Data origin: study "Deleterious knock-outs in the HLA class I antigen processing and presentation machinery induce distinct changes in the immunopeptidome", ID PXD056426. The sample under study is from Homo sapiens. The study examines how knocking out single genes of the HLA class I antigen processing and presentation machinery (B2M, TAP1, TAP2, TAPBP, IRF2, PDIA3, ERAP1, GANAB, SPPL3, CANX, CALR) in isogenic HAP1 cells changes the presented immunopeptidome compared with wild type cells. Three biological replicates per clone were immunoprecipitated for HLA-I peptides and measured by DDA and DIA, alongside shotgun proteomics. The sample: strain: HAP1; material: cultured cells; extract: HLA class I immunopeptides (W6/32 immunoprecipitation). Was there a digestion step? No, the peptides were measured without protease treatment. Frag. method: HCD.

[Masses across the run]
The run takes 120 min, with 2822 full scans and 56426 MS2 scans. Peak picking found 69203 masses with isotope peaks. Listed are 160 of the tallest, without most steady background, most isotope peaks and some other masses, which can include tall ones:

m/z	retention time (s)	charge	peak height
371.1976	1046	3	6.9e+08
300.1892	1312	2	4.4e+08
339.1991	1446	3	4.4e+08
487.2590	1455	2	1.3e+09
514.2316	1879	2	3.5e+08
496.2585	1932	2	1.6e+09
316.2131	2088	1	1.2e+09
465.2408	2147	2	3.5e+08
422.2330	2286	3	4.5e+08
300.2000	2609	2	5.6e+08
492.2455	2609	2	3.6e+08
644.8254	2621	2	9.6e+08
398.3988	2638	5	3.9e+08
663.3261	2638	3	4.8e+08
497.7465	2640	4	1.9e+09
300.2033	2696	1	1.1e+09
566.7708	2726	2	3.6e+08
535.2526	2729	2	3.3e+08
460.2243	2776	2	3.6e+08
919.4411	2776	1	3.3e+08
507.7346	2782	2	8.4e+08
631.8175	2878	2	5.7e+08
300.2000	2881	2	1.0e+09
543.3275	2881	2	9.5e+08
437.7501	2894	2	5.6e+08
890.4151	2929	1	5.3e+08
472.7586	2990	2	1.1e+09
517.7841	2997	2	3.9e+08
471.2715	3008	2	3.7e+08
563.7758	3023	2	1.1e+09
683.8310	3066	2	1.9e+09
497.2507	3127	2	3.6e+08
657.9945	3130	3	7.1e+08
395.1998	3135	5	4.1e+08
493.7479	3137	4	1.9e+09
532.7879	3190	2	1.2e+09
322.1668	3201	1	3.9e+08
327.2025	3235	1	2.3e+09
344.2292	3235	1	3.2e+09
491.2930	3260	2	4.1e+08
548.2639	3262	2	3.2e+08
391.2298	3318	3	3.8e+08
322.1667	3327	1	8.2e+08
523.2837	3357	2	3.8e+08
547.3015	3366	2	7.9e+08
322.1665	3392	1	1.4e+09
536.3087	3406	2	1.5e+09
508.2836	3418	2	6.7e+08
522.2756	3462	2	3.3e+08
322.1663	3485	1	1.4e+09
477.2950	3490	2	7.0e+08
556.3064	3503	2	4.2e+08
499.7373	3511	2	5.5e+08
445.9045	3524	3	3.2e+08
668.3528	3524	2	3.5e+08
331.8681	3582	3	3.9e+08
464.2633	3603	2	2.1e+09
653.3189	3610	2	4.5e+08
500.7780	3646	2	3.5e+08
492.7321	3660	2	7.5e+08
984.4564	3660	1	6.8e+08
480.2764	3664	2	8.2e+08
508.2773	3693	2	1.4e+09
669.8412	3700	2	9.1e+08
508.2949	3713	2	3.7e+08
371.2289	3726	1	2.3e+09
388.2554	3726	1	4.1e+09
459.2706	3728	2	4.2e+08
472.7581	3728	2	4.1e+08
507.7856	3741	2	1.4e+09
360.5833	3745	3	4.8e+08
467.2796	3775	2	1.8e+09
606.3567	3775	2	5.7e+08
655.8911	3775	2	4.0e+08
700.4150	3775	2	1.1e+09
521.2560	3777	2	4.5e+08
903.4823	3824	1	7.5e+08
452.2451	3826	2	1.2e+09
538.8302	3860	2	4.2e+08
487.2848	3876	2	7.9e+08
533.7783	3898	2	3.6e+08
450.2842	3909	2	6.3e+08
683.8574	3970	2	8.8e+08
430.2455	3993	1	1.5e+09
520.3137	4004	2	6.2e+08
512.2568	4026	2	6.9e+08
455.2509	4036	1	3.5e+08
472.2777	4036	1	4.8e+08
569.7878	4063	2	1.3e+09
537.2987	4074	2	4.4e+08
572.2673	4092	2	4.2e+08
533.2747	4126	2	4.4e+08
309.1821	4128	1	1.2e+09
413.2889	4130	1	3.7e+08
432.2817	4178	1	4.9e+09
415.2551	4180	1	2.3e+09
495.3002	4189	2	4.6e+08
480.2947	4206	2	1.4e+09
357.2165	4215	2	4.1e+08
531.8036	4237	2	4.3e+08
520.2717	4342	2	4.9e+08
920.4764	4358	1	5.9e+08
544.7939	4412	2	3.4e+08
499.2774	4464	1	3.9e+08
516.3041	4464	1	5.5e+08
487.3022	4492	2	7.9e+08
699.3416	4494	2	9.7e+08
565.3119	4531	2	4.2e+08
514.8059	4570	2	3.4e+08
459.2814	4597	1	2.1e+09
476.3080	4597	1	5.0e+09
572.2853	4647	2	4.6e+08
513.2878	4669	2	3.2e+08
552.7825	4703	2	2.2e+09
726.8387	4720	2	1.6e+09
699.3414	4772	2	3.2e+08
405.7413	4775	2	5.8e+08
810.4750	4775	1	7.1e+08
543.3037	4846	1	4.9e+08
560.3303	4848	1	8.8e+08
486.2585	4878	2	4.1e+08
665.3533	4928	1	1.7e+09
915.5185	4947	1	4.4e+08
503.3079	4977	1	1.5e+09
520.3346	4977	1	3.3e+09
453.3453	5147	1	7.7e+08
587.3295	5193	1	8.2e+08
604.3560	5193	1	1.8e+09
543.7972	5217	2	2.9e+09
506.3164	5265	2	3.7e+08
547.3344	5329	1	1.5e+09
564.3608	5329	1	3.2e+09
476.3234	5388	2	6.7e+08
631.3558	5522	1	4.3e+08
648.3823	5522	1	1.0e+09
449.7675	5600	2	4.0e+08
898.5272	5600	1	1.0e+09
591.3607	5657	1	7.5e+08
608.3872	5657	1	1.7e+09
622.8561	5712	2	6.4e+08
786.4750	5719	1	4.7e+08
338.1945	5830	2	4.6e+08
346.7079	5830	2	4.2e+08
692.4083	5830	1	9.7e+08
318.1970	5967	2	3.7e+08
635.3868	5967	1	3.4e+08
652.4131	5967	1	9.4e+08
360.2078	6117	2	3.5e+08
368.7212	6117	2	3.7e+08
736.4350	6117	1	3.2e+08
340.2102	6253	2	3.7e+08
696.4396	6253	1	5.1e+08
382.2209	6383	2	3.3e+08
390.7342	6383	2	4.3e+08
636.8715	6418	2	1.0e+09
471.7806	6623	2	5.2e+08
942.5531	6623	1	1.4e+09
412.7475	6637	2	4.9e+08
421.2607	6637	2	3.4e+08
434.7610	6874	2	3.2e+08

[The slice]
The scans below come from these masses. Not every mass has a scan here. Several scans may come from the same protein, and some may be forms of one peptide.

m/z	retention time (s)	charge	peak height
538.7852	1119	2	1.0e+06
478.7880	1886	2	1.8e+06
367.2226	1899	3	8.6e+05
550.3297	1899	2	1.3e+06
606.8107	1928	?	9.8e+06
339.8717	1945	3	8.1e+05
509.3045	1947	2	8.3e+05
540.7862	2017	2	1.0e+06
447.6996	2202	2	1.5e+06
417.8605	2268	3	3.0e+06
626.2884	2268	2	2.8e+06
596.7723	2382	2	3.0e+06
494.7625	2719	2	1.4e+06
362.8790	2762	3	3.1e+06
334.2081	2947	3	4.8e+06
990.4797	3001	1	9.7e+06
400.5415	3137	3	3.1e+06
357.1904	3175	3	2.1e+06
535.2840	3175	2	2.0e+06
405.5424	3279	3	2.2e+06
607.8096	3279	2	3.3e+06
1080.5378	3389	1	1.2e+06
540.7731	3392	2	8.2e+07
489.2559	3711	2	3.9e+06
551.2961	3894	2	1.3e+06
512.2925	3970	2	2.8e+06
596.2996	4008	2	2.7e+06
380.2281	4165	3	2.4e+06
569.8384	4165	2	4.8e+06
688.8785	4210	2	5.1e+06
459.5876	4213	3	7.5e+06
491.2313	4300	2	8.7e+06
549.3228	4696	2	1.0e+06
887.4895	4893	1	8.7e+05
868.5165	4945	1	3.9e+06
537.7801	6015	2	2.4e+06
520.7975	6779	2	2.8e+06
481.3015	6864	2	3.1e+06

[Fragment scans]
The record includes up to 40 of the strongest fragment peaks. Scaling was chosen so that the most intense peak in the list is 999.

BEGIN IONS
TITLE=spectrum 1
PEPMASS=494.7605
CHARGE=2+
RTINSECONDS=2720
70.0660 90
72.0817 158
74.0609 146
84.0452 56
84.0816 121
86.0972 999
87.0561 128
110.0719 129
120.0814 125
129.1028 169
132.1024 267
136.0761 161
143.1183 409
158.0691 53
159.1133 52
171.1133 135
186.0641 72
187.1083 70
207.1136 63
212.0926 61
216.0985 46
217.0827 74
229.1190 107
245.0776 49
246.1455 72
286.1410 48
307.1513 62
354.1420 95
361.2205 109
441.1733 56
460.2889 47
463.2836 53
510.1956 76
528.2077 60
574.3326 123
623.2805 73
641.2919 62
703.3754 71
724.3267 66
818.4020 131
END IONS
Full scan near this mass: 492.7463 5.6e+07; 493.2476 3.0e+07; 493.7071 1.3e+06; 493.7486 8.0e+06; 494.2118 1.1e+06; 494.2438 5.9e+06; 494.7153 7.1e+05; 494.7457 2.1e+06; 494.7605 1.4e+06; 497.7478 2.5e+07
Interpretation: unknown

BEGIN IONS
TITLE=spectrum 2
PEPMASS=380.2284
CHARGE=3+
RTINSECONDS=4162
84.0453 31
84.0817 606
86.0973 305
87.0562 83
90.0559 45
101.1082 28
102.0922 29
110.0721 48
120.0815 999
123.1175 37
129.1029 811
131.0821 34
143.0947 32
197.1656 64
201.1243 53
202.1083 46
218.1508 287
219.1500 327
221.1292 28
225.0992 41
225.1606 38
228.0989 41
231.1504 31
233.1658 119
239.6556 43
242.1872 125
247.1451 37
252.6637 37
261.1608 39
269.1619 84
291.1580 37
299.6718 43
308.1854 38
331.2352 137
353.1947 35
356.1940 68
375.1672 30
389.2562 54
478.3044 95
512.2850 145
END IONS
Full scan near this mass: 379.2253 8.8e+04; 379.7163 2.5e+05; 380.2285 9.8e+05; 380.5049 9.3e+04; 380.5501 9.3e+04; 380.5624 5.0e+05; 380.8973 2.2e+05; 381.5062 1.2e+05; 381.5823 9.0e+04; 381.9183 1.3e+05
Interpretation: KLFNGTFLKA
Est. probability: 0.99
Close rivals: -
Source protein: Vacuolar fusion protein CCZ1 homolog (CCZ1, P86791)
Assigned peaks:
120.08: immonium F
84.08: immonium K-NH3
86.10: immonium L/I
218.15: y2+
331.24: y3+
242.19: b2+
233.17: int LF-CO
478.30: y4+
87.06: immonium N
389.26: b3+
201.12: y2-NH3+
90.06: y1+
239.66: y4++
261.16: int LF
225.16: b2-NH3+
101.11: a1+

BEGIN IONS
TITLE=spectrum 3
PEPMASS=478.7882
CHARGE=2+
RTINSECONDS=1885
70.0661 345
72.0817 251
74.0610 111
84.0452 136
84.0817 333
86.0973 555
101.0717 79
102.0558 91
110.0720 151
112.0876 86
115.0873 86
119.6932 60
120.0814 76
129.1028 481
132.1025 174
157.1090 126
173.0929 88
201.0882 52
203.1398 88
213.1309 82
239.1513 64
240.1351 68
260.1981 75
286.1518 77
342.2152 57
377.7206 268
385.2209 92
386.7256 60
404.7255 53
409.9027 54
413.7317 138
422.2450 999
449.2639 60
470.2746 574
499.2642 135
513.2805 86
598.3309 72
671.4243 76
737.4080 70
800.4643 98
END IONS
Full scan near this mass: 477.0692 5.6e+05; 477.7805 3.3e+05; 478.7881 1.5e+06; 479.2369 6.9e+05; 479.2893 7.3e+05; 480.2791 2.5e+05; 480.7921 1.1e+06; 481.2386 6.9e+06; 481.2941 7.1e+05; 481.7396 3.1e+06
Interpretation: REAAAVRAL
Est. probability: 0.99
Close rivals: -
Source protein: Alpha-N-acetylglucosaminidase (NAGLU, P54802)
Assigned peaks:
470.27: prec-NH3++
86.10: immonium L/I
377.72: b7++
72.08: immonium V
132.10: y1+
84.05: immonium E-H2O
499.26: b5+
800.46: y8+
102.06: immonium E
203.14: y2+
112.09: immonium R-NH3
286.15: b2+
671.42: y7+
598.33: b6+
737.41: b7-NH3+
342.22: y3-NH3+
404.73: b8-NH3++

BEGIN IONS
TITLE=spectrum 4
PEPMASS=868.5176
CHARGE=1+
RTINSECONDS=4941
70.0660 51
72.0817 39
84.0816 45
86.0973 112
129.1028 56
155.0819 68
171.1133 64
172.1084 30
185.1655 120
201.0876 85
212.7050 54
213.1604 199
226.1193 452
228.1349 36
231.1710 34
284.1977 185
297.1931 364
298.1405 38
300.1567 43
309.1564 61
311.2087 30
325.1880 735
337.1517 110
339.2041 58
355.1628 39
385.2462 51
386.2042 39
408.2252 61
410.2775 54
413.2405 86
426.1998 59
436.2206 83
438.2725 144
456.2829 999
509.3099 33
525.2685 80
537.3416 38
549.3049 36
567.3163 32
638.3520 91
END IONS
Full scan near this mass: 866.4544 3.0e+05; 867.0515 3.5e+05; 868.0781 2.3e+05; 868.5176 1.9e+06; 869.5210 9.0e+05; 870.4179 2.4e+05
Interpretation: IVAEPGAVL
Est. probability: 0.99
Close rivals: -
Source protein: Conserved oligomeric Golgi complex subunit 6 (COG6, Q9Y2V7)
Assigned peaks:
456.28: y5+
325.19: int PGAV
226.12: int PGA
213.16: b2+
284.20: b3+
185.17: a2+
86.10: immonium L/I
638.35: b7+
413.24: b4+
385.25: a4+
70.07: immonium P
300.16: int VAE
72.08: immonium V
355.16: int AEPG
298.14: int AEP
549.30: b6-H2O+
228.13: int GAV
231.17: y2+
567.32: b6+

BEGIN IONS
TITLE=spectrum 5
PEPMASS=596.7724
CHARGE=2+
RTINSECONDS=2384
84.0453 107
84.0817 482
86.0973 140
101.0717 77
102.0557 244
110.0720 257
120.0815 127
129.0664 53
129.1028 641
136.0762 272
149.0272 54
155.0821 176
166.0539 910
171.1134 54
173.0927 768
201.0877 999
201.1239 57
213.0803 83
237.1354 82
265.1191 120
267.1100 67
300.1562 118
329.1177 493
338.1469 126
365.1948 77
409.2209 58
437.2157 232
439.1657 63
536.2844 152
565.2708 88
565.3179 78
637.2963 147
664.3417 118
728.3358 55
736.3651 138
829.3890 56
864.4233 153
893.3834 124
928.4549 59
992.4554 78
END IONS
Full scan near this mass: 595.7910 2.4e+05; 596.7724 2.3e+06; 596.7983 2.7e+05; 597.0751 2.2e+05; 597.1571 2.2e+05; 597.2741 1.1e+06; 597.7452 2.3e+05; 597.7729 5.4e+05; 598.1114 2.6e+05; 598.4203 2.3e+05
Interpretation: AEVAEHVQYM(ox)
Est. probability: 0.99
Close rivals: -
Source protein: Geminin (GMNN, O75496)
Assigned peaks:
201.09: b2+
166.05: y1+
173.09: a2+
329.12: y2+
136.08: immonium Y
110.07: immonium H
102.06: immonium E
437.22: int VAEH
864.42: b8+
637.30: b6+
736.37: b7+
338.15: int AEH
893.38: y7+
265.12: y2-CH4SO+
300.16: b3+
84.05: immonium E-H2O
237.14: int HV
992.46: y8+
365.19: int HVQ
101.07: immonium Q
267.11: int EH
439.17: y3-H2O+
928.45: y8-CH4SO+
829.39: y7-CH4SO+
171.11: int VA

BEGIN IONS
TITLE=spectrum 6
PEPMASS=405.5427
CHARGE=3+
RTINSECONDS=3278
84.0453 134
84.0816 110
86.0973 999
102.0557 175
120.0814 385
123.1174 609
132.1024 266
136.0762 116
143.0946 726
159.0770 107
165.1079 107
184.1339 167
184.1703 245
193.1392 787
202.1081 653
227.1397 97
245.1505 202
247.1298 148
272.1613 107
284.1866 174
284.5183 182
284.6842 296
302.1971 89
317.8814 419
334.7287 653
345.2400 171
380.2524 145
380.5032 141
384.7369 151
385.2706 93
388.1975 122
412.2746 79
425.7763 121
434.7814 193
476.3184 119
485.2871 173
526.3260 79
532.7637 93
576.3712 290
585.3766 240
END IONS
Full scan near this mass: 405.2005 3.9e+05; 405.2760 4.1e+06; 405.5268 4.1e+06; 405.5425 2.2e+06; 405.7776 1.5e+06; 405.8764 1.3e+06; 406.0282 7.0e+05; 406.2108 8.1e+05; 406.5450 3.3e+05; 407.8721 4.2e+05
Interpretation: REKYTFEEI
Est. probability: 0.40
Close rivals: -
Source protein: Cullin-3 (CUL3, Q13618), if the peptide is right
Assigned peaks:
86.10: immonium L/I
120.08: immonium F
132.10: y1+
102.06: immonium E
84.05: immonium E-H2O
136.08: immonium Y
84.08: immonium K-NH3

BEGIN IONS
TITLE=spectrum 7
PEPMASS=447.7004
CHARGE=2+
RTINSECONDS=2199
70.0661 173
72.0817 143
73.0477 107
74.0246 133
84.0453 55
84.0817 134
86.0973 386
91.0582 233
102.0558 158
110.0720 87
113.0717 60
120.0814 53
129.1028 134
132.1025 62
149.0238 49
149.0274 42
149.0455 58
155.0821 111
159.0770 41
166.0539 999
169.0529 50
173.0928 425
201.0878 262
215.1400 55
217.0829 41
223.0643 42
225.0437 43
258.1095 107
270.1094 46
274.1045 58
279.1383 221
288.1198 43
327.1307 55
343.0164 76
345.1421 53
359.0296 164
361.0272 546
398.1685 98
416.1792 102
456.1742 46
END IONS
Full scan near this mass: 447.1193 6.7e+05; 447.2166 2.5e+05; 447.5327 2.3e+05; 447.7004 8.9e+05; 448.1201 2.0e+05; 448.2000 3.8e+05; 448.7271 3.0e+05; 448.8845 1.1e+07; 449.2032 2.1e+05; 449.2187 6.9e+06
Interpretation: AESADAAIM(ox)
Est. probability: 0.75
Close rivals: ASDAAIEAM(ox) - 0.20
The fragments do not clearly separate these candidates.
Source protein: Contactin-associated protein-like 2 (CNTNAP2, Q9UHC6), if the peptide is right
Assigned peaks (top candidate):
166.05: y1+
173.09: a2+
86.10: immonium L/I
201.09: b2+
279.14: y2+
102.06: immonium E
258.11: int ADA
274.10: int SAD
215.14: y2-CH4SO+
84.05: immonium E-H2O
345.14: int SADA
270.11: b3-H2O+
456.17: b5-H2O+
288.12: b3+
159.08: int SA
217.08: int ES

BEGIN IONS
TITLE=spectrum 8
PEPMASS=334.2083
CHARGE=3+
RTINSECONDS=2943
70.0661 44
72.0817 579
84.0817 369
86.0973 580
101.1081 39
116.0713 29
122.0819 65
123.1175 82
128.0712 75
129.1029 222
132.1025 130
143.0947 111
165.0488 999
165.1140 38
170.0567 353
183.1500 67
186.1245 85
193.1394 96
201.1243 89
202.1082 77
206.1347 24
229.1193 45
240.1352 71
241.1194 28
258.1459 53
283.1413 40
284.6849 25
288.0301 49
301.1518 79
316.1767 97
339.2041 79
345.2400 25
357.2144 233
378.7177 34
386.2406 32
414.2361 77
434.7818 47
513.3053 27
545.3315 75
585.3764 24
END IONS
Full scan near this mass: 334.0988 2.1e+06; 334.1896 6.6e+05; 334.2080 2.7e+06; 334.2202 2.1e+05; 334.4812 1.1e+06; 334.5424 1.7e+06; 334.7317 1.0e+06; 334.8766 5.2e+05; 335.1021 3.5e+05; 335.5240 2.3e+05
Interpretation: KEVVGKDLL
Est. probability: 0.99
Close rivals: -
Source protein: Biliverdin reductase A (BLVRA, P53004)
Assigned peaks:
86.10: immonium L/I
72.08: immonium V
84.08: immonium K-NH3
357.21: b3+
132.10: y1+
301.15: int GKD
339.20: b3-H2O+
414.24: int GKDL
545.33: y5+
240.14: b2-H2O+
258.15: b2+
101.11: a1+
378.72: b7++
241.12: b2-NH3+
513.31: b5+

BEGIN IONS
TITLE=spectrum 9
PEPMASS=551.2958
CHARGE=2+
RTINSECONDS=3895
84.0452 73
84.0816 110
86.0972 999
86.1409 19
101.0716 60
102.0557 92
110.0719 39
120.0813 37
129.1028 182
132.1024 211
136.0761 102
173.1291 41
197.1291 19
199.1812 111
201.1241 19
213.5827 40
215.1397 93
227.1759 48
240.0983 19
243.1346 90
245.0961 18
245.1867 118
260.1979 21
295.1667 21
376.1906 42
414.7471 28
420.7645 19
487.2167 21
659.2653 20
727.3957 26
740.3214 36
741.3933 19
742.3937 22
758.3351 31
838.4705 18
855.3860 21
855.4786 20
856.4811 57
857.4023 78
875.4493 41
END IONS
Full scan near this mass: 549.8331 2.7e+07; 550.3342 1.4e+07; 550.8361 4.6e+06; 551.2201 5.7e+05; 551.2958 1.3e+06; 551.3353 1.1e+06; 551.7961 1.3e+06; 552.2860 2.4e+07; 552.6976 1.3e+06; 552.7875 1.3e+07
Interpretation: KENDPSSVLL
Est. probability: 0.90
Close rivals: -
Source protein: Ras-related protein Rab-34 (RAB34, Q9BZG1)
Assigned peaks:
86.10: immonium L/I
132.10: y1+
245.19: y2+
84.08: immonium K-NH3
102.06: immonium E
857.40: b8+
84.05: immonium E-H2O
227.18: y2-H2O+
740.32: b7-H2O+
758.34: b7+
487.22: b4+

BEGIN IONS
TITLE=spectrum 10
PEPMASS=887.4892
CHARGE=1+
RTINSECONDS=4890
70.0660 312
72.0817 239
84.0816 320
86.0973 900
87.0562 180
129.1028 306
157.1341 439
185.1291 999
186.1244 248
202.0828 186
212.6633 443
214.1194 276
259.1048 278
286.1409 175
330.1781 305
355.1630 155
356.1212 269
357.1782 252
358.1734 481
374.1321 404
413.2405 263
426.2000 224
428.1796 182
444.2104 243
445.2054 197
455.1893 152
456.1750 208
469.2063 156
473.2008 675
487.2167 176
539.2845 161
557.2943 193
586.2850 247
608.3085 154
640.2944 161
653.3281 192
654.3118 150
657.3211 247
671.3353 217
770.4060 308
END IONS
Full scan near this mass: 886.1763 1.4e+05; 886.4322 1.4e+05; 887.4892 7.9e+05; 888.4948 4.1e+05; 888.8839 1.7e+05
Interpretation: ALLDGSNVV
Est. probability: 0.99
Close rivals: -
Source protein: Prefoldin subunit 6 (PFDN6, O15212)
Assigned peaks:
185.13: b2+
86.10: immonium L/I
358.17: int GSNV
157.13: a2+
374.13: int DGSN
770.41: b8+
259.10: int GSN
413.24: b4+
72.08: immonium V
671.34: b7+
557.29: b6+
653.33: b7-H2O+
87.06: immonium N
286.14: int LDG
539.28: b6-H2O+
654.31: b7-NH3+

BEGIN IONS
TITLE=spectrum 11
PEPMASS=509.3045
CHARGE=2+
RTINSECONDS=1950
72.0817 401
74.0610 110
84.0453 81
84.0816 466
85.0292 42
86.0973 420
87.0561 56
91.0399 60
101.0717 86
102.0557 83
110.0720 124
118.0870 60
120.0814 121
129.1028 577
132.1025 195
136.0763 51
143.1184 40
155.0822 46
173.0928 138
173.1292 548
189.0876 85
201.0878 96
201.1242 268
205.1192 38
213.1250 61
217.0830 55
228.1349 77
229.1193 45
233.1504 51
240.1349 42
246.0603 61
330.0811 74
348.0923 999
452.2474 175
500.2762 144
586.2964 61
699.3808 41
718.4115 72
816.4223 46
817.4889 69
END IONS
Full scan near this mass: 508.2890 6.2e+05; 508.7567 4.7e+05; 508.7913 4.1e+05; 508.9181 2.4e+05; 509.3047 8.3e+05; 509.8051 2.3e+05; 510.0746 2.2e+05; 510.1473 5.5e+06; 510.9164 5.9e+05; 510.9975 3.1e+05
Interpretation: SLVDKTKQV
Est. probability: 0.90
Close rivals: -
Source protein: Epsilon-sarcoglycan (SGCE, O43556)
Assigned peaks:
173.13: a2+
84.08: immonium K-NH3
86.10: immonium L/I
72.08: immonium V
201.12: b2+
74.06: immonium T
101.07: immonium Q
84.05: immonium Q-NH3
228.13: y2-H2O+
718.41: y6+
817.49: y7+
118.09: y1+
229.12: y2-NH3+

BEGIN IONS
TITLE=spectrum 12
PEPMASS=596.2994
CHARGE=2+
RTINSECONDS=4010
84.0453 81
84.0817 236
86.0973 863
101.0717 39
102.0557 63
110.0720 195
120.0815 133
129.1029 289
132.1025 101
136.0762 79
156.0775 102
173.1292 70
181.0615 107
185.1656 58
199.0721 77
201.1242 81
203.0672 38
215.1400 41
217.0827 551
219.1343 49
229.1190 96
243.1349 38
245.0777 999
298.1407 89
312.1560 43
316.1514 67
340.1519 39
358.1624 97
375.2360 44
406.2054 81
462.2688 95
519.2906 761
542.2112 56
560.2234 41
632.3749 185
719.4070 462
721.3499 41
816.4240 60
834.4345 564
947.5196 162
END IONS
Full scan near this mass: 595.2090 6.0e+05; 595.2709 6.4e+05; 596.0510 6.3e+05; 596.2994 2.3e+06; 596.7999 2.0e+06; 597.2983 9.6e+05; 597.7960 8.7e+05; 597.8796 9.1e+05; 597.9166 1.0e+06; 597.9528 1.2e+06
Interpretation: DEIDSIGSSRL
Est. probability: 0.99
Close rivals: -
Source protein: 26S proteasome regulatory subunit 8 (PSMC5, P62195)
Assigned peaks:
245.08: b2+
86.10: immonium L/I
519.29: y5+
834.43: y8+
217.08: a2+
719.41: y7+
632.37: y6+
947.52: y9+
132.10: y1+
358.16: b3+
229.12: int ID
462.27: y4+
298.14: int IDS-H2O
201.12: int SI
84.05: immonium E-H2O
173.13: int SI-CO
316.15: int IDS
102.06: immonium E
816.42: y8-H2O+
542.21: b5-H2O+
375.24: y3+
560.22: b5+
215.14: int EI-CO
340.15: b3-H2O+
203.07: int DS
243.13: int EI

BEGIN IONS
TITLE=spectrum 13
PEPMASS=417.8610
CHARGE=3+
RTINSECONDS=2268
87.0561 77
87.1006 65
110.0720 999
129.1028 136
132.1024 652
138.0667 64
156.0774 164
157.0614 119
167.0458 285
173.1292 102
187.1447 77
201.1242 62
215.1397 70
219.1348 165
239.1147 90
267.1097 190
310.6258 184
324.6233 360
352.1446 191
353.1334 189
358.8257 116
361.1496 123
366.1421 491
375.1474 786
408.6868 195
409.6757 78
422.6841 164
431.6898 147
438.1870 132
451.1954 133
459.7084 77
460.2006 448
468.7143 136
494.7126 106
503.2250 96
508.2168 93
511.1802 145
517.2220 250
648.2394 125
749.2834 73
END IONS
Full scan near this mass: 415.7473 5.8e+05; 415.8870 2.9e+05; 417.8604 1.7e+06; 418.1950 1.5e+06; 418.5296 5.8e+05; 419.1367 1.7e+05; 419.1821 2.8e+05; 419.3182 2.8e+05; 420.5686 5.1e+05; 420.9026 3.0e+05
Interpretation: HEEDHTLGNSL
Est. probability: 0.99
Close rivals: -
Source protein: DNA-directed RNA polymerases I and III subunit RPAC2 (POLR1D, P0DPB6)
Assigned peaks:
110.07: immonium H
375.15: b6++
132.10: y1+
366.14: b6-H2O++
460.20: b8++
324.62: b5++
517.22: b9++
267.11: b2+
219.13: y2+
422.68: b7-H2O++
431.69: b7++
511.18: b4+
451.20: b8-H2O++
648.24: b5+
508.22: b9-H2O++
239.11: a2+
187.14: int TL-CO
87.06: immonium N
749.28: b6+
215.14: int TL
201.12: y2-H2O+

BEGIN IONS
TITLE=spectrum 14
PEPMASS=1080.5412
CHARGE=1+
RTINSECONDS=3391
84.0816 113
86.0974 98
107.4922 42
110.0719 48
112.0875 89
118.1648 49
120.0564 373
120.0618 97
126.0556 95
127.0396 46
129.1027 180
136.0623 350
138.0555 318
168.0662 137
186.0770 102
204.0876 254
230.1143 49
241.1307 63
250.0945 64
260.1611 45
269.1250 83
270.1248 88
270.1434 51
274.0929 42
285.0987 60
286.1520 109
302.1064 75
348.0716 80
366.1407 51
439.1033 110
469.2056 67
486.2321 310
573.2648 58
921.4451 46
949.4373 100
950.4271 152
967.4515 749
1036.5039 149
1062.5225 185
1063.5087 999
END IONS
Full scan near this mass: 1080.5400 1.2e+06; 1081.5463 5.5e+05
Interpretation: REAESFTQL
Est. probability: 0.99
Close rivals: -
Source protein: Nucleolus and neural progenitor protein (NEPRO, Q6NW34)
Assigned peaks:
1063.51: prec-NH3+
486.23: b4+
1062.52: prec-H2O+
286.15: b2+
949.44: b8+
86.10: immonium L/I
112.09: immonium R-NH3
469.21: b4-NH3+
573.26: b5+
921.45: a8+
260.16: y2+

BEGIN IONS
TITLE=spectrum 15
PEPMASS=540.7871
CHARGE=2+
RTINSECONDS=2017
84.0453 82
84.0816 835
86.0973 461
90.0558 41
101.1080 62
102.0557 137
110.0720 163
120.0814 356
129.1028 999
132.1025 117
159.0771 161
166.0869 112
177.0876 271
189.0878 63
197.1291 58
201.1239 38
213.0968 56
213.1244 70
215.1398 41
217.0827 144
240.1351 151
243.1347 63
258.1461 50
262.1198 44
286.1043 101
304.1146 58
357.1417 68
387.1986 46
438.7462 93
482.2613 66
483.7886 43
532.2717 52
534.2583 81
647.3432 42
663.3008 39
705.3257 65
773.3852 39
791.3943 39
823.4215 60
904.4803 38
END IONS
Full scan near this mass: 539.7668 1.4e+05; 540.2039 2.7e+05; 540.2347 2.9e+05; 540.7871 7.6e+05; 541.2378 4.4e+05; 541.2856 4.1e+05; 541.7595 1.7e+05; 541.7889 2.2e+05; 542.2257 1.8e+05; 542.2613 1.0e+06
Interpretation: KEFEKEISA
Est. probability: 0.99
Close rivals: -
Source protein: Centromere-associated protein E (CENPE, Q02224)
Assigned peaks:
84.08: immonium K-NH3
86.10: immonium L/I
120.08: immonium F
177.09: y2+
159.08: y2-H2O+
240.14: b2-H2O+
102.06: immonium E
84.05: immonium E-H2O
534.26: b4+
101.11: a1+
823.42: y7+
532.27: prec-NH3++
258.15: b2+
90.06: y1+
773.39: b6-H2O+
791.39: b6+
904.48: b7+

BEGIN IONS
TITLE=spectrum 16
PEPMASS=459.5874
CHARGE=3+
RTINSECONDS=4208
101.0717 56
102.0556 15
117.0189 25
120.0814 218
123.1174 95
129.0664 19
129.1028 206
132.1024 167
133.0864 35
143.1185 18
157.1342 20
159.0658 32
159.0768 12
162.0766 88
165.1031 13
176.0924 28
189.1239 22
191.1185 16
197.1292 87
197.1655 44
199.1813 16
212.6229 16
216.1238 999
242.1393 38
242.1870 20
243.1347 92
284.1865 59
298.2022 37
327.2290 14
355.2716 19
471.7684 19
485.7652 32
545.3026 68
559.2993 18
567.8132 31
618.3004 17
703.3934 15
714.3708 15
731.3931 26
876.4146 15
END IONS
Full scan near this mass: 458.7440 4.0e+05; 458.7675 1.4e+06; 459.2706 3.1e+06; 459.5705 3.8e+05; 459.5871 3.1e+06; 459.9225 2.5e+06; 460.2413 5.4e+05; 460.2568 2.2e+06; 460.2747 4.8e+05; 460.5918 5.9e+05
Interpretation: KILEDDKGAFQL
Est. probability: 0.99
Close rivals: -
Source protein: F-box only protein 5 (FBXO5, Q9UKT4)
Assigned peaks:
120.08: immonium F
132.10: y1+
243.13: y2-NH3+
101.07: immonium Q
485.77: b9++
242.19: b2+
355.27: b3+
559.30: b10++
714.37: b6+
876.41: y8-NH3+
102.06: immonium E

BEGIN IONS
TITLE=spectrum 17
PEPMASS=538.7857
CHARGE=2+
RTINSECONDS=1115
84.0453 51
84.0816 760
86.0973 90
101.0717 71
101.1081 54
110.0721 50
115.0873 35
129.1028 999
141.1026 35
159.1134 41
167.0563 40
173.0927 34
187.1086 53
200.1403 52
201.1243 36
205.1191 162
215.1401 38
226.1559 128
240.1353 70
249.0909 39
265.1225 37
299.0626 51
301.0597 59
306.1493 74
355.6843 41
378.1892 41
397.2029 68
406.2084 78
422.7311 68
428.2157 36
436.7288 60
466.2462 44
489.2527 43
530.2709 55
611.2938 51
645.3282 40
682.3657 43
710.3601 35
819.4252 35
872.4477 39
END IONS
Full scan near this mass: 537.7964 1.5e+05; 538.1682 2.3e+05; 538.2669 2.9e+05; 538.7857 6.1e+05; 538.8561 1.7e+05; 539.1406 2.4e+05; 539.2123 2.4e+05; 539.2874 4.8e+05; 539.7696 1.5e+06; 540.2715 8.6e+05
Interpretation: KEDGSKQVSV
Est. probability: 0.90
Close rivals: -
Source protein: Mitochondrial import inner membrane translocase subunit Tim21 (TIMM21, Q9BVV7)
Assigned peaks:
84.08: immonium K-NH3
205.12: y2+
101.07: immonium Q
240.14: b2-H2O+
436.73: b8++
530.27: prec-NH3++
101.11: a1+
187.11: y2-H2O+
84.05: immonium E-H2O
378.19: b7-H2O++
645.33: b6+
872.45: b8+
428.22: b8-NH3++
819.43: y8+

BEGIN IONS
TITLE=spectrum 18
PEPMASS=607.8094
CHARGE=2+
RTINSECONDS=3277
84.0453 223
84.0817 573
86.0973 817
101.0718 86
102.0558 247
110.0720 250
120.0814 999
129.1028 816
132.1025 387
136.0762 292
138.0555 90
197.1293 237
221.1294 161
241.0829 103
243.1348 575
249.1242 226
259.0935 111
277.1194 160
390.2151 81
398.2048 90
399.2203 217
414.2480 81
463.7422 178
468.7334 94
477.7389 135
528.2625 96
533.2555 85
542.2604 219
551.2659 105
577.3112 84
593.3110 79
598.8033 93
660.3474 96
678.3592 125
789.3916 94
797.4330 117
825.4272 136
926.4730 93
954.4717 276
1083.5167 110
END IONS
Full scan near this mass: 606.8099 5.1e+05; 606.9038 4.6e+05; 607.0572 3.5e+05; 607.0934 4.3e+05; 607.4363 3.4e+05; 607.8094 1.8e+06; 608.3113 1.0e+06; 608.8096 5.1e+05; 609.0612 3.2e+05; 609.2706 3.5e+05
Interpretation: REKYTFEEI
Est. probability: 0.99
Close rivals: -
Source protein: Cullin-3 (CUL3, Q13618)
Assigned peaks:
120.08: immonium F
86.10: immonium L/I
243.13: y2-H2O+
84.08: immonium K-NH3
132.10: y1+
136.08: immonium Y
954.47: b7+
102.06: immonium E
249.12: int TF
84.05: immonium E-H2O
542.26: b8++
221.13: int TF-CO
277.12: int FE
825.43: b6+
477.74: b7++
678.36: b5+
797.43: a6+
259.09: int EE
1083.52: b8+
241.08: int EE-H2O
660.35: b5-H2O+
468.73: b7-H2O++
926.47: a7+
598.80: prec-H2O++
533.26: b8-H2O++
577.31: b4+
414.25: b3+

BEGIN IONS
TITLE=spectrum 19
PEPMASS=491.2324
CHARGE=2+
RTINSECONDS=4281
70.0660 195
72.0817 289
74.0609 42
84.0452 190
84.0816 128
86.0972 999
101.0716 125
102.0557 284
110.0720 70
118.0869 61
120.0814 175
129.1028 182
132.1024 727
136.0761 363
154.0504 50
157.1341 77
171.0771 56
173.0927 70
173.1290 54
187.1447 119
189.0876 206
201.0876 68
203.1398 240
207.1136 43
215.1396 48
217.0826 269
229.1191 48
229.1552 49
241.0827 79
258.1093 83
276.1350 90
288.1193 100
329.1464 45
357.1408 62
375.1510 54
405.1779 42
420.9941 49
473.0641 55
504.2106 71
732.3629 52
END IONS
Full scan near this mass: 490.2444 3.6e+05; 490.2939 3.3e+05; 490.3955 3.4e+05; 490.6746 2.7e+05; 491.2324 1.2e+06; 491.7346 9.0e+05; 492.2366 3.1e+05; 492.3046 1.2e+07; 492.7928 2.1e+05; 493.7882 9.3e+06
Interpretation: SEASFQEAL
Est. probability: 0.99
Close rivals: -
Source protein: Glutamate--cysteine ligase regulatory subunit (GCLM, P48507)
Assigned peaks:
86.10: immonium L/I
132.10: y1+
102.06: immonium E
217.08: b2+
203.14: y2+
189.09: a2+
84.05: immonium E-H2O
120.08: immonium F
101.07: immonium Q
288.12: b3+
276.14: int FQ
258.11: int QE
504.21: b5-H2O+
173.09: int EA-CO
201.09: int EA
357.14: b4-H2O+
375.15: b4+
329.15: int QEA
405.18: int FQE

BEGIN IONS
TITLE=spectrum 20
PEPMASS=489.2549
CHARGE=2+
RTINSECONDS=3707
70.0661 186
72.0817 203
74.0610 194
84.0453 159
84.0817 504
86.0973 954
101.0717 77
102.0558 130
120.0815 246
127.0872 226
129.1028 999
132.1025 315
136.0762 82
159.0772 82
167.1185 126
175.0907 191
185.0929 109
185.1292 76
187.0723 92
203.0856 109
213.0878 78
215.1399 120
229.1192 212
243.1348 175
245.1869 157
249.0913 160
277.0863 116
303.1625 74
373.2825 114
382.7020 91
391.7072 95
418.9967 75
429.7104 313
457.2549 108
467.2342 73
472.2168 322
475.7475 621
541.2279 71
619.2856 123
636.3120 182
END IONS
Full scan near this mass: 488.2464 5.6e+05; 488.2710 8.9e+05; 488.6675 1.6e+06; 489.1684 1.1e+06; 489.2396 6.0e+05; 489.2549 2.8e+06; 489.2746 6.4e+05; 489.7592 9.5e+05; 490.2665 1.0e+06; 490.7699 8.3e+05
Interpretation: M(ox)EDGGVKLL
Est. probability: 0.99
Close rivals: -
Source protein: Vacuolar fusion protein CCZ1 homolog (CCZ1, P86791)
Assigned peaks:
86.10: immonium L/I
84.08: immonium K-NH3
132.10: y1+
72.08: immonium V
249.09: a2+
84.05: immonium E-H2O
245.19: y2+
102.06: immonium E
277.09: b2+
373.28: y3+
457.25: prec-CH4SO++
213.09: b2-CH4SO+
541.23: b6-CH4SO+

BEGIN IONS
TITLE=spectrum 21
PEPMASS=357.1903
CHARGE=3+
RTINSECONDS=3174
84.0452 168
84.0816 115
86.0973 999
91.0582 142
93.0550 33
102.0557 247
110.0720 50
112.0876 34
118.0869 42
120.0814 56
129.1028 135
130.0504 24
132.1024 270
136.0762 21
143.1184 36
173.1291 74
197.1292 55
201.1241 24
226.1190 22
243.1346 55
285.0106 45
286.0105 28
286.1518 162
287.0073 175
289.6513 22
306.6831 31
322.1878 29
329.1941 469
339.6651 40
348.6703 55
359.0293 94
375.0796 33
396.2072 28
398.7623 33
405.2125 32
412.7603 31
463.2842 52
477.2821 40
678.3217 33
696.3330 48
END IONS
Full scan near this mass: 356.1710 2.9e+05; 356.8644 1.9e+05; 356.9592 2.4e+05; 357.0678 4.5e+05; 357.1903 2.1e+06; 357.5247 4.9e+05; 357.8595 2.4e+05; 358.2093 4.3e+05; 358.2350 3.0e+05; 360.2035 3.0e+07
Interpretation: KEHDVSLEI
Est. probability: 0.90
Close rivals: -
Source protein: Hyaluronan and proteoglycan link protein 3 (HAPLN3, Q96S86)
Assigned peaks:
86.10: immonium L/I
132.10: y1+
102.06: immonium E
84.05: immonium E-H2O
84.08: immonium K-NH3
348.67: b6++
243.13: y2-H2O+
110.07: immonium H
696.33: b6+
339.67: b6-H2O++
678.32: b6-H2O+
405.21: b7++
396.21: b7-H2O++

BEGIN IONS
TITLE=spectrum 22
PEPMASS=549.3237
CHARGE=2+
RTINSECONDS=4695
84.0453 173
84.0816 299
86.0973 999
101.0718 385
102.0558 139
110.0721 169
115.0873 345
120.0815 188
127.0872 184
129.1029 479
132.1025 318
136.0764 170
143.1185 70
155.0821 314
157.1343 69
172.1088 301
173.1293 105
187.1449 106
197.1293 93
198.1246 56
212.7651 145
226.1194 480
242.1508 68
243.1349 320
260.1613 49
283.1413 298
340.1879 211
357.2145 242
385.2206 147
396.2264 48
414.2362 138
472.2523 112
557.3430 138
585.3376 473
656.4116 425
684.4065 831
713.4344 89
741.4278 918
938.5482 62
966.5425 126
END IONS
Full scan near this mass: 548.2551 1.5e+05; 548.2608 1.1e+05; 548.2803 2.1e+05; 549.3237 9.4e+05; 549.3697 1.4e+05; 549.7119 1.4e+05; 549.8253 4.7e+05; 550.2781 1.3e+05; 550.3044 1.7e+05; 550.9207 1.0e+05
Interpretation: RLDSIVGPQL
Est. probability: 0.99
Close rivals: -
Source protein: Vacuolar fusion protein CCZ1 homolog (CCZ1, P86791)
Assigned peaks:
86.10: immonium L/I
741.43: b7+
684.41: b6+
226.12: int PQ
585.34: b5+
656.41: a6+
101.07: immonium Q
243.13: y2-NH3+
132.10: y1+
155.08: int GP
283.14: int GPQ
357.21: y3+
340.19: y3-NH3+
127.09: int GP-CO
84.05: immonium Q-NH3
385.22: b3+
557.34: a5+
414.24: y4+
966.54: b9+
472.25: b4+
713.43: a7+
242.15: y2-H2O+
938.55: a9+
198.12: int PQ-CO
260.16: y2+
396.23: y4-H2O+

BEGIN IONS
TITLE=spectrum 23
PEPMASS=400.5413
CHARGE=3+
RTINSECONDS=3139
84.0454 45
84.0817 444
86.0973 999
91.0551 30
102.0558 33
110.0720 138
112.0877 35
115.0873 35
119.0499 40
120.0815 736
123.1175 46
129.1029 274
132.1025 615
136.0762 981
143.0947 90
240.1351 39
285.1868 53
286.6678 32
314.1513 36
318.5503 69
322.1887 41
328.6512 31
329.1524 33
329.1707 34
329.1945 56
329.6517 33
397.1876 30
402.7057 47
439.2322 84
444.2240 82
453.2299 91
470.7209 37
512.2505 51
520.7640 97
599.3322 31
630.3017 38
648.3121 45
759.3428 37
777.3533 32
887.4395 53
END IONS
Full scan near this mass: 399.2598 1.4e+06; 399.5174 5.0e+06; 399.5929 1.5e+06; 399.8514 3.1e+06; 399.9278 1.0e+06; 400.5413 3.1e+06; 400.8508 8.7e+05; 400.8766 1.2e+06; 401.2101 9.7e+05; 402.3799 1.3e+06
Interpretation: KEAGRDFTYL
Est. probability: 0.90
Close rivals: -
Source protein: Mitochondrial import inner membrane translocase subunit Tim21 (TIMM21, Q9BVV7)
Assigned peaks:
86.10: immonium L/I
136.08: immonium Y
120.08: immonium F
132.10: y1+
84.08: immonium K-NH3
453.23: b8++
444.22: b8-H2O++
887.44: b8-H2O+
402.71: b7++
84.05: immonium E-H2O
240.14: b2-H2O+
112.09: immonium R-NH3
329.17: b6++
102.06: immonium E

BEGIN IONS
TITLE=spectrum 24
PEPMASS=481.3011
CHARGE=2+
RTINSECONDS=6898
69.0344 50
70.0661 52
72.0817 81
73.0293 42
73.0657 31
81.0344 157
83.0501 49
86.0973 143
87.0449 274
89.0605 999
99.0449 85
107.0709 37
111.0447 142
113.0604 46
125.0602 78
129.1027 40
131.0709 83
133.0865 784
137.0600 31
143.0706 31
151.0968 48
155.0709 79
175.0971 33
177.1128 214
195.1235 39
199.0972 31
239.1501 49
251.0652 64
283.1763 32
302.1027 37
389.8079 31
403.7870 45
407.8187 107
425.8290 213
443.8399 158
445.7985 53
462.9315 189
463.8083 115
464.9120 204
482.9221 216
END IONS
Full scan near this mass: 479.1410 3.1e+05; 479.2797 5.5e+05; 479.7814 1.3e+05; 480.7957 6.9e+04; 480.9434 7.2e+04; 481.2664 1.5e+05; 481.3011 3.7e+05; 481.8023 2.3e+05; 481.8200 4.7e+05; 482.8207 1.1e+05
Interpretation: unknown

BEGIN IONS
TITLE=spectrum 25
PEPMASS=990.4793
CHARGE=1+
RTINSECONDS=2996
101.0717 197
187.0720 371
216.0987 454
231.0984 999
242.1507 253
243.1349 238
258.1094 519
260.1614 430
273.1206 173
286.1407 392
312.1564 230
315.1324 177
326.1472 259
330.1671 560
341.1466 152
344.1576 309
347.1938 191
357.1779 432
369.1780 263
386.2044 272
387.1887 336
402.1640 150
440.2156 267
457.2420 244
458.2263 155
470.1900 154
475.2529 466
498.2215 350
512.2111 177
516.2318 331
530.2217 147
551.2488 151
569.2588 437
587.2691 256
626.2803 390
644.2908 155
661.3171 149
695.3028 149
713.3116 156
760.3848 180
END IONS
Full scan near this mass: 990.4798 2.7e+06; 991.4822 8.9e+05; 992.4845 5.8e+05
Interpretation: LEADSGASGAL
Est. probability: 0.80
Close rivals: -
Assigned peaks:
475.25: y6+
216.10: int SGA
260.16: y3+
626.28: b7-H2O+
498.22: b5-H2O+
516.23: b5+
242.15: y3-H2O+
457.24: y6-H2O+
243.13: b2+
347.19: y4+
273.12: int GASG
713.31: b8-H2O+
644.29: b7+

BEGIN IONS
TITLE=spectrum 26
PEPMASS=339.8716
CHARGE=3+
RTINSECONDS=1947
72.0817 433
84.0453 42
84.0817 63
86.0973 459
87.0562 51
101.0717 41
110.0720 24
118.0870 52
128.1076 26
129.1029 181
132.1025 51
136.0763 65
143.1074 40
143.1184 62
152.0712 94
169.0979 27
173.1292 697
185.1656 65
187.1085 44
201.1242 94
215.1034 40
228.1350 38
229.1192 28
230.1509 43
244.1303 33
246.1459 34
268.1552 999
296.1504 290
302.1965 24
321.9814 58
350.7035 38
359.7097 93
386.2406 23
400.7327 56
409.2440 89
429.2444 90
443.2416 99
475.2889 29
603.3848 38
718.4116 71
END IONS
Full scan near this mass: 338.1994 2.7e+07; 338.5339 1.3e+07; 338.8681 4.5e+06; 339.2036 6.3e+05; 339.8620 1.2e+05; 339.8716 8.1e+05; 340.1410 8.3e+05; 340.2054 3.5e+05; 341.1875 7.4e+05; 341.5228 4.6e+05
Same neutral mass as scan 11, in a different charge state and at about the same time. Recurring here: scan 11's b2+, y1+ and y6+.
Interpretation: SLVDKTKQV
Est. probability: 0.99
Close rivals: -
Source protein: Epsilon-sarcoglycan (SGCE, O43556)
Assigned peaks:
173.13: a2+
86.10: immonium L/I
72.08: immonium V
201.12: b2+
359.71: y6++
409.24: y7++
718.41: y6+
84.08: immonium K-NH3
400.73: y7-NH3++
118.09: y1+
187.11: int VD-CO
230.15: int KT
84.05: immonium Q-NH3
101.07: immonium Q
215.10: int VD
603.38: y5+
228.14: y2-H2O+
350.70: y6-H2O++
246.15: y2+
244.13: int DK
475.29: y4+
229.12: y2-NH3+
302.20: y5++

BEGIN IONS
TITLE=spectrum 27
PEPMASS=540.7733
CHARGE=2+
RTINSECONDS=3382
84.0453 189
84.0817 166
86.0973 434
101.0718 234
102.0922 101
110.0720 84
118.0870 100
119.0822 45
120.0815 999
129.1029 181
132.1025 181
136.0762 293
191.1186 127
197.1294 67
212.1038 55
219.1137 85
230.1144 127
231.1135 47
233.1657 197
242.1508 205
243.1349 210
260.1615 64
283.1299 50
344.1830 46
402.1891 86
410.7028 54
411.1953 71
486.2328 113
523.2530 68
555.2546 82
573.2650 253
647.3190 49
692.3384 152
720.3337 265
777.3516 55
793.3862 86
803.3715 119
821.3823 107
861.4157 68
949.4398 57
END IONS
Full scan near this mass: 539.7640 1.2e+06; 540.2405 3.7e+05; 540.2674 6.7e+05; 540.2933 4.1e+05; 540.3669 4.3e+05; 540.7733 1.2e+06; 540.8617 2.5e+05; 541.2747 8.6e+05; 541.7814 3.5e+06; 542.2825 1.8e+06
Same neutral mass as scan 14, at another charge and at about the same time. Shared peaks include scan 14's b4+, b5+, b8+ and y2+.
Interpretation: REAESFTQL
Est. probability: 0.99
Close rivals: -
Source protein: Nucleolus and neural progenitor protein (NEPRO, Q6NW34)
Assigned peaks:
120.08: immonium F
86.10: immonium L/I
720.33: b6+
573.27: b5+
101.07: immonium Q
243.13: y2-NH3+
242.15: y2-H2O+
84.05: immonium E-H2O
132.10: y1+
692.34: a6+
230.11: int TQ
803.37: b7-H2O+
486.23: b4+
821.38: b7+
793.39: a7+
402.19: b7-H2O++
555.25: b5-H2O+
411.20: b7++
260.16: y2+
949.44: b8+
212.10: int TQ-H2O
344.18: y3-NH3+

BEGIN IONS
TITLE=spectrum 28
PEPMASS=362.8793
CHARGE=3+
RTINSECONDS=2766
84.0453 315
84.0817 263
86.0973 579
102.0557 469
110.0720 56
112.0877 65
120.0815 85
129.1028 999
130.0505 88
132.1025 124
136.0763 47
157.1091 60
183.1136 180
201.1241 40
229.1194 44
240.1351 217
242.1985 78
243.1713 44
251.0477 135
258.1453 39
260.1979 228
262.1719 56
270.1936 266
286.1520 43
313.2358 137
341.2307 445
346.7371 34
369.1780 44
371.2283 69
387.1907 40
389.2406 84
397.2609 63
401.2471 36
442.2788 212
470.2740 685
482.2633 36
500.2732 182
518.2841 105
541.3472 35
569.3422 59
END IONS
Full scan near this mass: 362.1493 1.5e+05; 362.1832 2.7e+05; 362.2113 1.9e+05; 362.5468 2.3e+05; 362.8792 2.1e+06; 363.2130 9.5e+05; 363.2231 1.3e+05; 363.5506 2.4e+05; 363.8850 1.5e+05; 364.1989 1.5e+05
Interpretation: RLAEVEEKL
Est. probability: 0.99
Close rivals: -
Source protein: Centromere-associated protein E (CENPE, Q02224)
Assigned peaks:
470.27: b4+
86.10: immonium L/I
102.06: immonium E
341.23: b3+
84.05: immonium E-H2O
270.19: b2+
84.08: immonium K-NH3
260.20: y2+
240.14: int EK-H2O
442.28: a4+
500.27: y4-H2O+
313.24: a3+
132.10: y1+
518.28: y4+
389.24: y3+
242.20: a2+
371.23: y3-H2O+
112.09: immonium R-NH3
569.34: b5+
369.18: int EEK-H2O
243.17: y2-NH3+
229.12: int EV
201.12: int EV-CO
387.19: int EEK
258.15: int EK
541.35: a5+

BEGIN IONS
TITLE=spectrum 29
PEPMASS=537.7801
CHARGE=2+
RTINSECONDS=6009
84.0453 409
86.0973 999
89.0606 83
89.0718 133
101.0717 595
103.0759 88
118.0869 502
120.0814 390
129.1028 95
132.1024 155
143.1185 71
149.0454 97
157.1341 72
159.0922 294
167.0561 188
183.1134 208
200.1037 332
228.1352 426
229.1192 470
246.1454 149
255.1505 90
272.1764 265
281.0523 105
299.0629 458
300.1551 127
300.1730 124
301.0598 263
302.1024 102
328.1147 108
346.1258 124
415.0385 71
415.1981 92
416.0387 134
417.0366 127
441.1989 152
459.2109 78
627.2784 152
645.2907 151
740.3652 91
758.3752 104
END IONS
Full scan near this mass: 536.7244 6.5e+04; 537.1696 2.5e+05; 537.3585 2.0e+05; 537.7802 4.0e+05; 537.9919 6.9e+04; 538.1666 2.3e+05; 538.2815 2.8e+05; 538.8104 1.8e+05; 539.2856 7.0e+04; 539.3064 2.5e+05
Interpretation: WLDETLAQV
Est. probability: 0.98
Close rivals: -
Source protein: Kelch-like protein 8 (KLHL8, Q9P2G9)
Assigned peaks:
86.10: immonium L/I
101.07: immonium Q
118.09: y1+
229.12: y2-NH3+
228.14: y2-H2O+
84.05: immonium E-H2O
200.10: int AQ
159.09: immonium W
272.18: a2+
627.28: b5-H2O+
645.29: b5+
246.15: y2+
300.16: y3-NH3+
346.13: int DET
300.17: b2+
328.11: int DET-H2O
758.38: b6+
415.20: b3+
740.37: b6-H2O+
459.21: int LDET

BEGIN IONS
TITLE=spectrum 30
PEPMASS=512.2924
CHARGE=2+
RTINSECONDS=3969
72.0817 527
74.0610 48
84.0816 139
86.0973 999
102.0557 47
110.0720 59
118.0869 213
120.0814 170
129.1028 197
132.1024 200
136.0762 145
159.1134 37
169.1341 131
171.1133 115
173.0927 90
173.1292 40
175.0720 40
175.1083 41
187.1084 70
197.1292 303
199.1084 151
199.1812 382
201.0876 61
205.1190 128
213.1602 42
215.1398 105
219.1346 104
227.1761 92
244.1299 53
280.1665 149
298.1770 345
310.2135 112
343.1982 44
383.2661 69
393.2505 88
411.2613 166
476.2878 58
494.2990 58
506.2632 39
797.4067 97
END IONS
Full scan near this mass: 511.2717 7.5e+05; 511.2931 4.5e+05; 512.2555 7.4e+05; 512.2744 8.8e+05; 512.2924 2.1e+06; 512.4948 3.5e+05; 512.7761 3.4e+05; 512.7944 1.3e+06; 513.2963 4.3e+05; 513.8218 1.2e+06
Interpretation: LLDKVYSSV
Est. probability: 0.90
Close rivals: -
Source protein: Vacuolar fusion protein CCZ1 homolog (CCZ1, P86791)
Assigned peaks:
86.10: immonium L/I
72.08: immonium V
199.18: a2+
118.09: y1+
136.08: immonium Y
84.08: immonium K-NH3
205.12: y2+
797.41: y7+
227.18: b2+
187.11: y2-H2O+
244.13: int DK
343.20: int DKV
175.07: int SS
506.26: int DKVY

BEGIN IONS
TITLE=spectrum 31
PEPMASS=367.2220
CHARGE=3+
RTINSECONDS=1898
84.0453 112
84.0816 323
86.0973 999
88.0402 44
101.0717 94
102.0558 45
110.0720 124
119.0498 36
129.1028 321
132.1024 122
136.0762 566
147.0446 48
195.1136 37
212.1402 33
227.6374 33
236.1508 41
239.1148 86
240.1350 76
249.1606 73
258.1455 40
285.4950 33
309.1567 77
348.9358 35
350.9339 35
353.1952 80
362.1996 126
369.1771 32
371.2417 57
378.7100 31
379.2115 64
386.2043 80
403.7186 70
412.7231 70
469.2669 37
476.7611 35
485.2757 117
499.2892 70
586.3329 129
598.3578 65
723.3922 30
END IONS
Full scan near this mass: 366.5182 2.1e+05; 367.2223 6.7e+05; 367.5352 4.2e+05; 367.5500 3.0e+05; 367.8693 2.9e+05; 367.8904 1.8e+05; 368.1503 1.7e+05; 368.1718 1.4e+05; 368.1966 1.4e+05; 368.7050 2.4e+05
Interpretation: KEQIVKQNL
Est. probability: 0.99
Close rivals: -
Source protein: Kelch-like protein 8 (KLHL8, Q9P2G9)
Assigned peaks:
86.10: immonium L/I
84.08: immonium K-NH3
132.10: y1+
485.28: y4-NH3+
84.05: immonium E-H2O
101.07: immonium Q
386.20: b3+
240.14: b2-H2O+
499.29: b4+
598.36: b5+
102.06: immonium E
258.15: b2+
369.18: b3-NH3+

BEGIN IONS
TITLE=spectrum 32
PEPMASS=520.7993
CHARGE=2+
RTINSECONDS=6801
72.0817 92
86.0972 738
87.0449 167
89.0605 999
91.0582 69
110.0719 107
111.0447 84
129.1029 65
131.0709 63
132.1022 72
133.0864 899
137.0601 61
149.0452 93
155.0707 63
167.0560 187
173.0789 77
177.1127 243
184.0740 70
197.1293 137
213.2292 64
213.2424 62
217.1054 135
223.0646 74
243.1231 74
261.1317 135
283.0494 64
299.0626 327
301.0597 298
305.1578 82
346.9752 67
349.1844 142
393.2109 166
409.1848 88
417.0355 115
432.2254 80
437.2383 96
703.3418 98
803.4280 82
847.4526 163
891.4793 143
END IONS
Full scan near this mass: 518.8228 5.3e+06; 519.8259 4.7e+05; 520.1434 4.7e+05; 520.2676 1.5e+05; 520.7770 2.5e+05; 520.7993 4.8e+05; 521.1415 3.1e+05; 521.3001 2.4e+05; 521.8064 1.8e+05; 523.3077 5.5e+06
Interpretation: no confident match

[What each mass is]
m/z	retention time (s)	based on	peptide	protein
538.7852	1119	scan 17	KEDGSKQVSV	TIMM21
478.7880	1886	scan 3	REAAAVRAL	NAGLU
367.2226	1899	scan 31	KEQIVKQNL	KLHL8
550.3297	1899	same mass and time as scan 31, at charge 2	KEQIVKQNL	KLHL8
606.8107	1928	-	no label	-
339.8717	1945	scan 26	SLVDKTKQV	SGCE
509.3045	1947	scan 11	SLVDKTKQV	SGCE
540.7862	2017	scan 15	KEFEKEISA	CENPE
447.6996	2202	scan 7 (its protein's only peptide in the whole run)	AESADAAIM(ox) (uncertain)	CNTNAP2, if the peptide is right (rests on one peptide)
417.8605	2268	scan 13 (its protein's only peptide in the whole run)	HEEDHTLGNSL	POLR1D (rests on one peptide)
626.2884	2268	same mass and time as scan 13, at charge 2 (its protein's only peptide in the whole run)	HEEDHTLGNSL	POLR1D (rests on one peptide)
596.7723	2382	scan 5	AEVAEHVQYM(ox)	GMNN
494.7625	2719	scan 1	no label	-
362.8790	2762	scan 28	RLAEVEEKL	CENPE
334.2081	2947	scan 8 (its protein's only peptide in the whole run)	KEVVGKDLL	BLVRA (rests on one peptide)
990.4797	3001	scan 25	LEADSGASGAL (uncertain)	-
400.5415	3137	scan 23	KEAGRDFTYL	TIMM21
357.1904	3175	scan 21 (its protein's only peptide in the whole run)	KEHDVSLEI	HAPLN3 (rests on one peptide)
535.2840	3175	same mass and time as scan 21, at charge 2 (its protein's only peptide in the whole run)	KEHDVSLEI	HAPLN3 (rests on one peptide)
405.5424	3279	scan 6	REKYTFEEI (only a guess)	CUL3, if the peptide is right
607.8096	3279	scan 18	REKYTFEEI	CUL3
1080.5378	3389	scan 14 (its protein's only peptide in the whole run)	REAESFTQL	NEPRO (rests on one peptide)
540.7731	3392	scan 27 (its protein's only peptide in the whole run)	REAESFTQL	NEPRO (rests on one peptide)
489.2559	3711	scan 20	M(ox)EDGGVKLL	CCZ1
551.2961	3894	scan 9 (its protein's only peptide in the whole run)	KENDPSSVLL	RAB34 (rests on one peptide)
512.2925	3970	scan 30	LLDKVYSSV	CCZ1
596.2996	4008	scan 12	DEIDSIGSSRL	PSMC5
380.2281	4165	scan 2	KLFNGTFLKA	CCZ1
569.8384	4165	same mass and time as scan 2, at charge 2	KLFNGTFLKA	CCZ1
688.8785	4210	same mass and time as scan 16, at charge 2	KILEDDKGAFQL	FBXO5
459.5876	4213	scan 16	KILEDDKGAFQL	FBXO5
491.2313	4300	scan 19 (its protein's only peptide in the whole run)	SEASFQEAL	GCLM (rests on one peptide)
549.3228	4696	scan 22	RLDSIVGPQL	CCZ1
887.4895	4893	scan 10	ALLDGSNVV	PFDN6
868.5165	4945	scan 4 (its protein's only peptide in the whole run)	IVAEPGAVL	COG6 (rests on one peptide)
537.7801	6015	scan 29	WLDETLAQV	KLHL8
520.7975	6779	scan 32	no label	-
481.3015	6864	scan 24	no label	-

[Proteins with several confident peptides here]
- Scans 2, 20, 22 and 30: 4 peptides of Vacuolar fusion protein CCZ1 homolog (CCZ1, P86791). These scans cover residues 129-137, 146-164 and 341-350 of its 482 residues.
- Scans 15 and 28: 2 peptides of Centromere-associated protein E (CENPE, Q02224). These scans cover residues 1121-1129 and 2476-2484 of its 2701 residues.
- Scans 17 and 23: 2 peptides of Mitochondrial import inner membrane translocase subunit Tim21 (TIMM21, Q9BVV7). These scans cover residues 76-85 and 102-111 of its 248 residues.
- Scans 29 and 31: 2 peptides of Kelch-like protein 8 (KLHL8, Q9P2G9). These scans cover residues 248-256 and 272-280 of its 620 residues.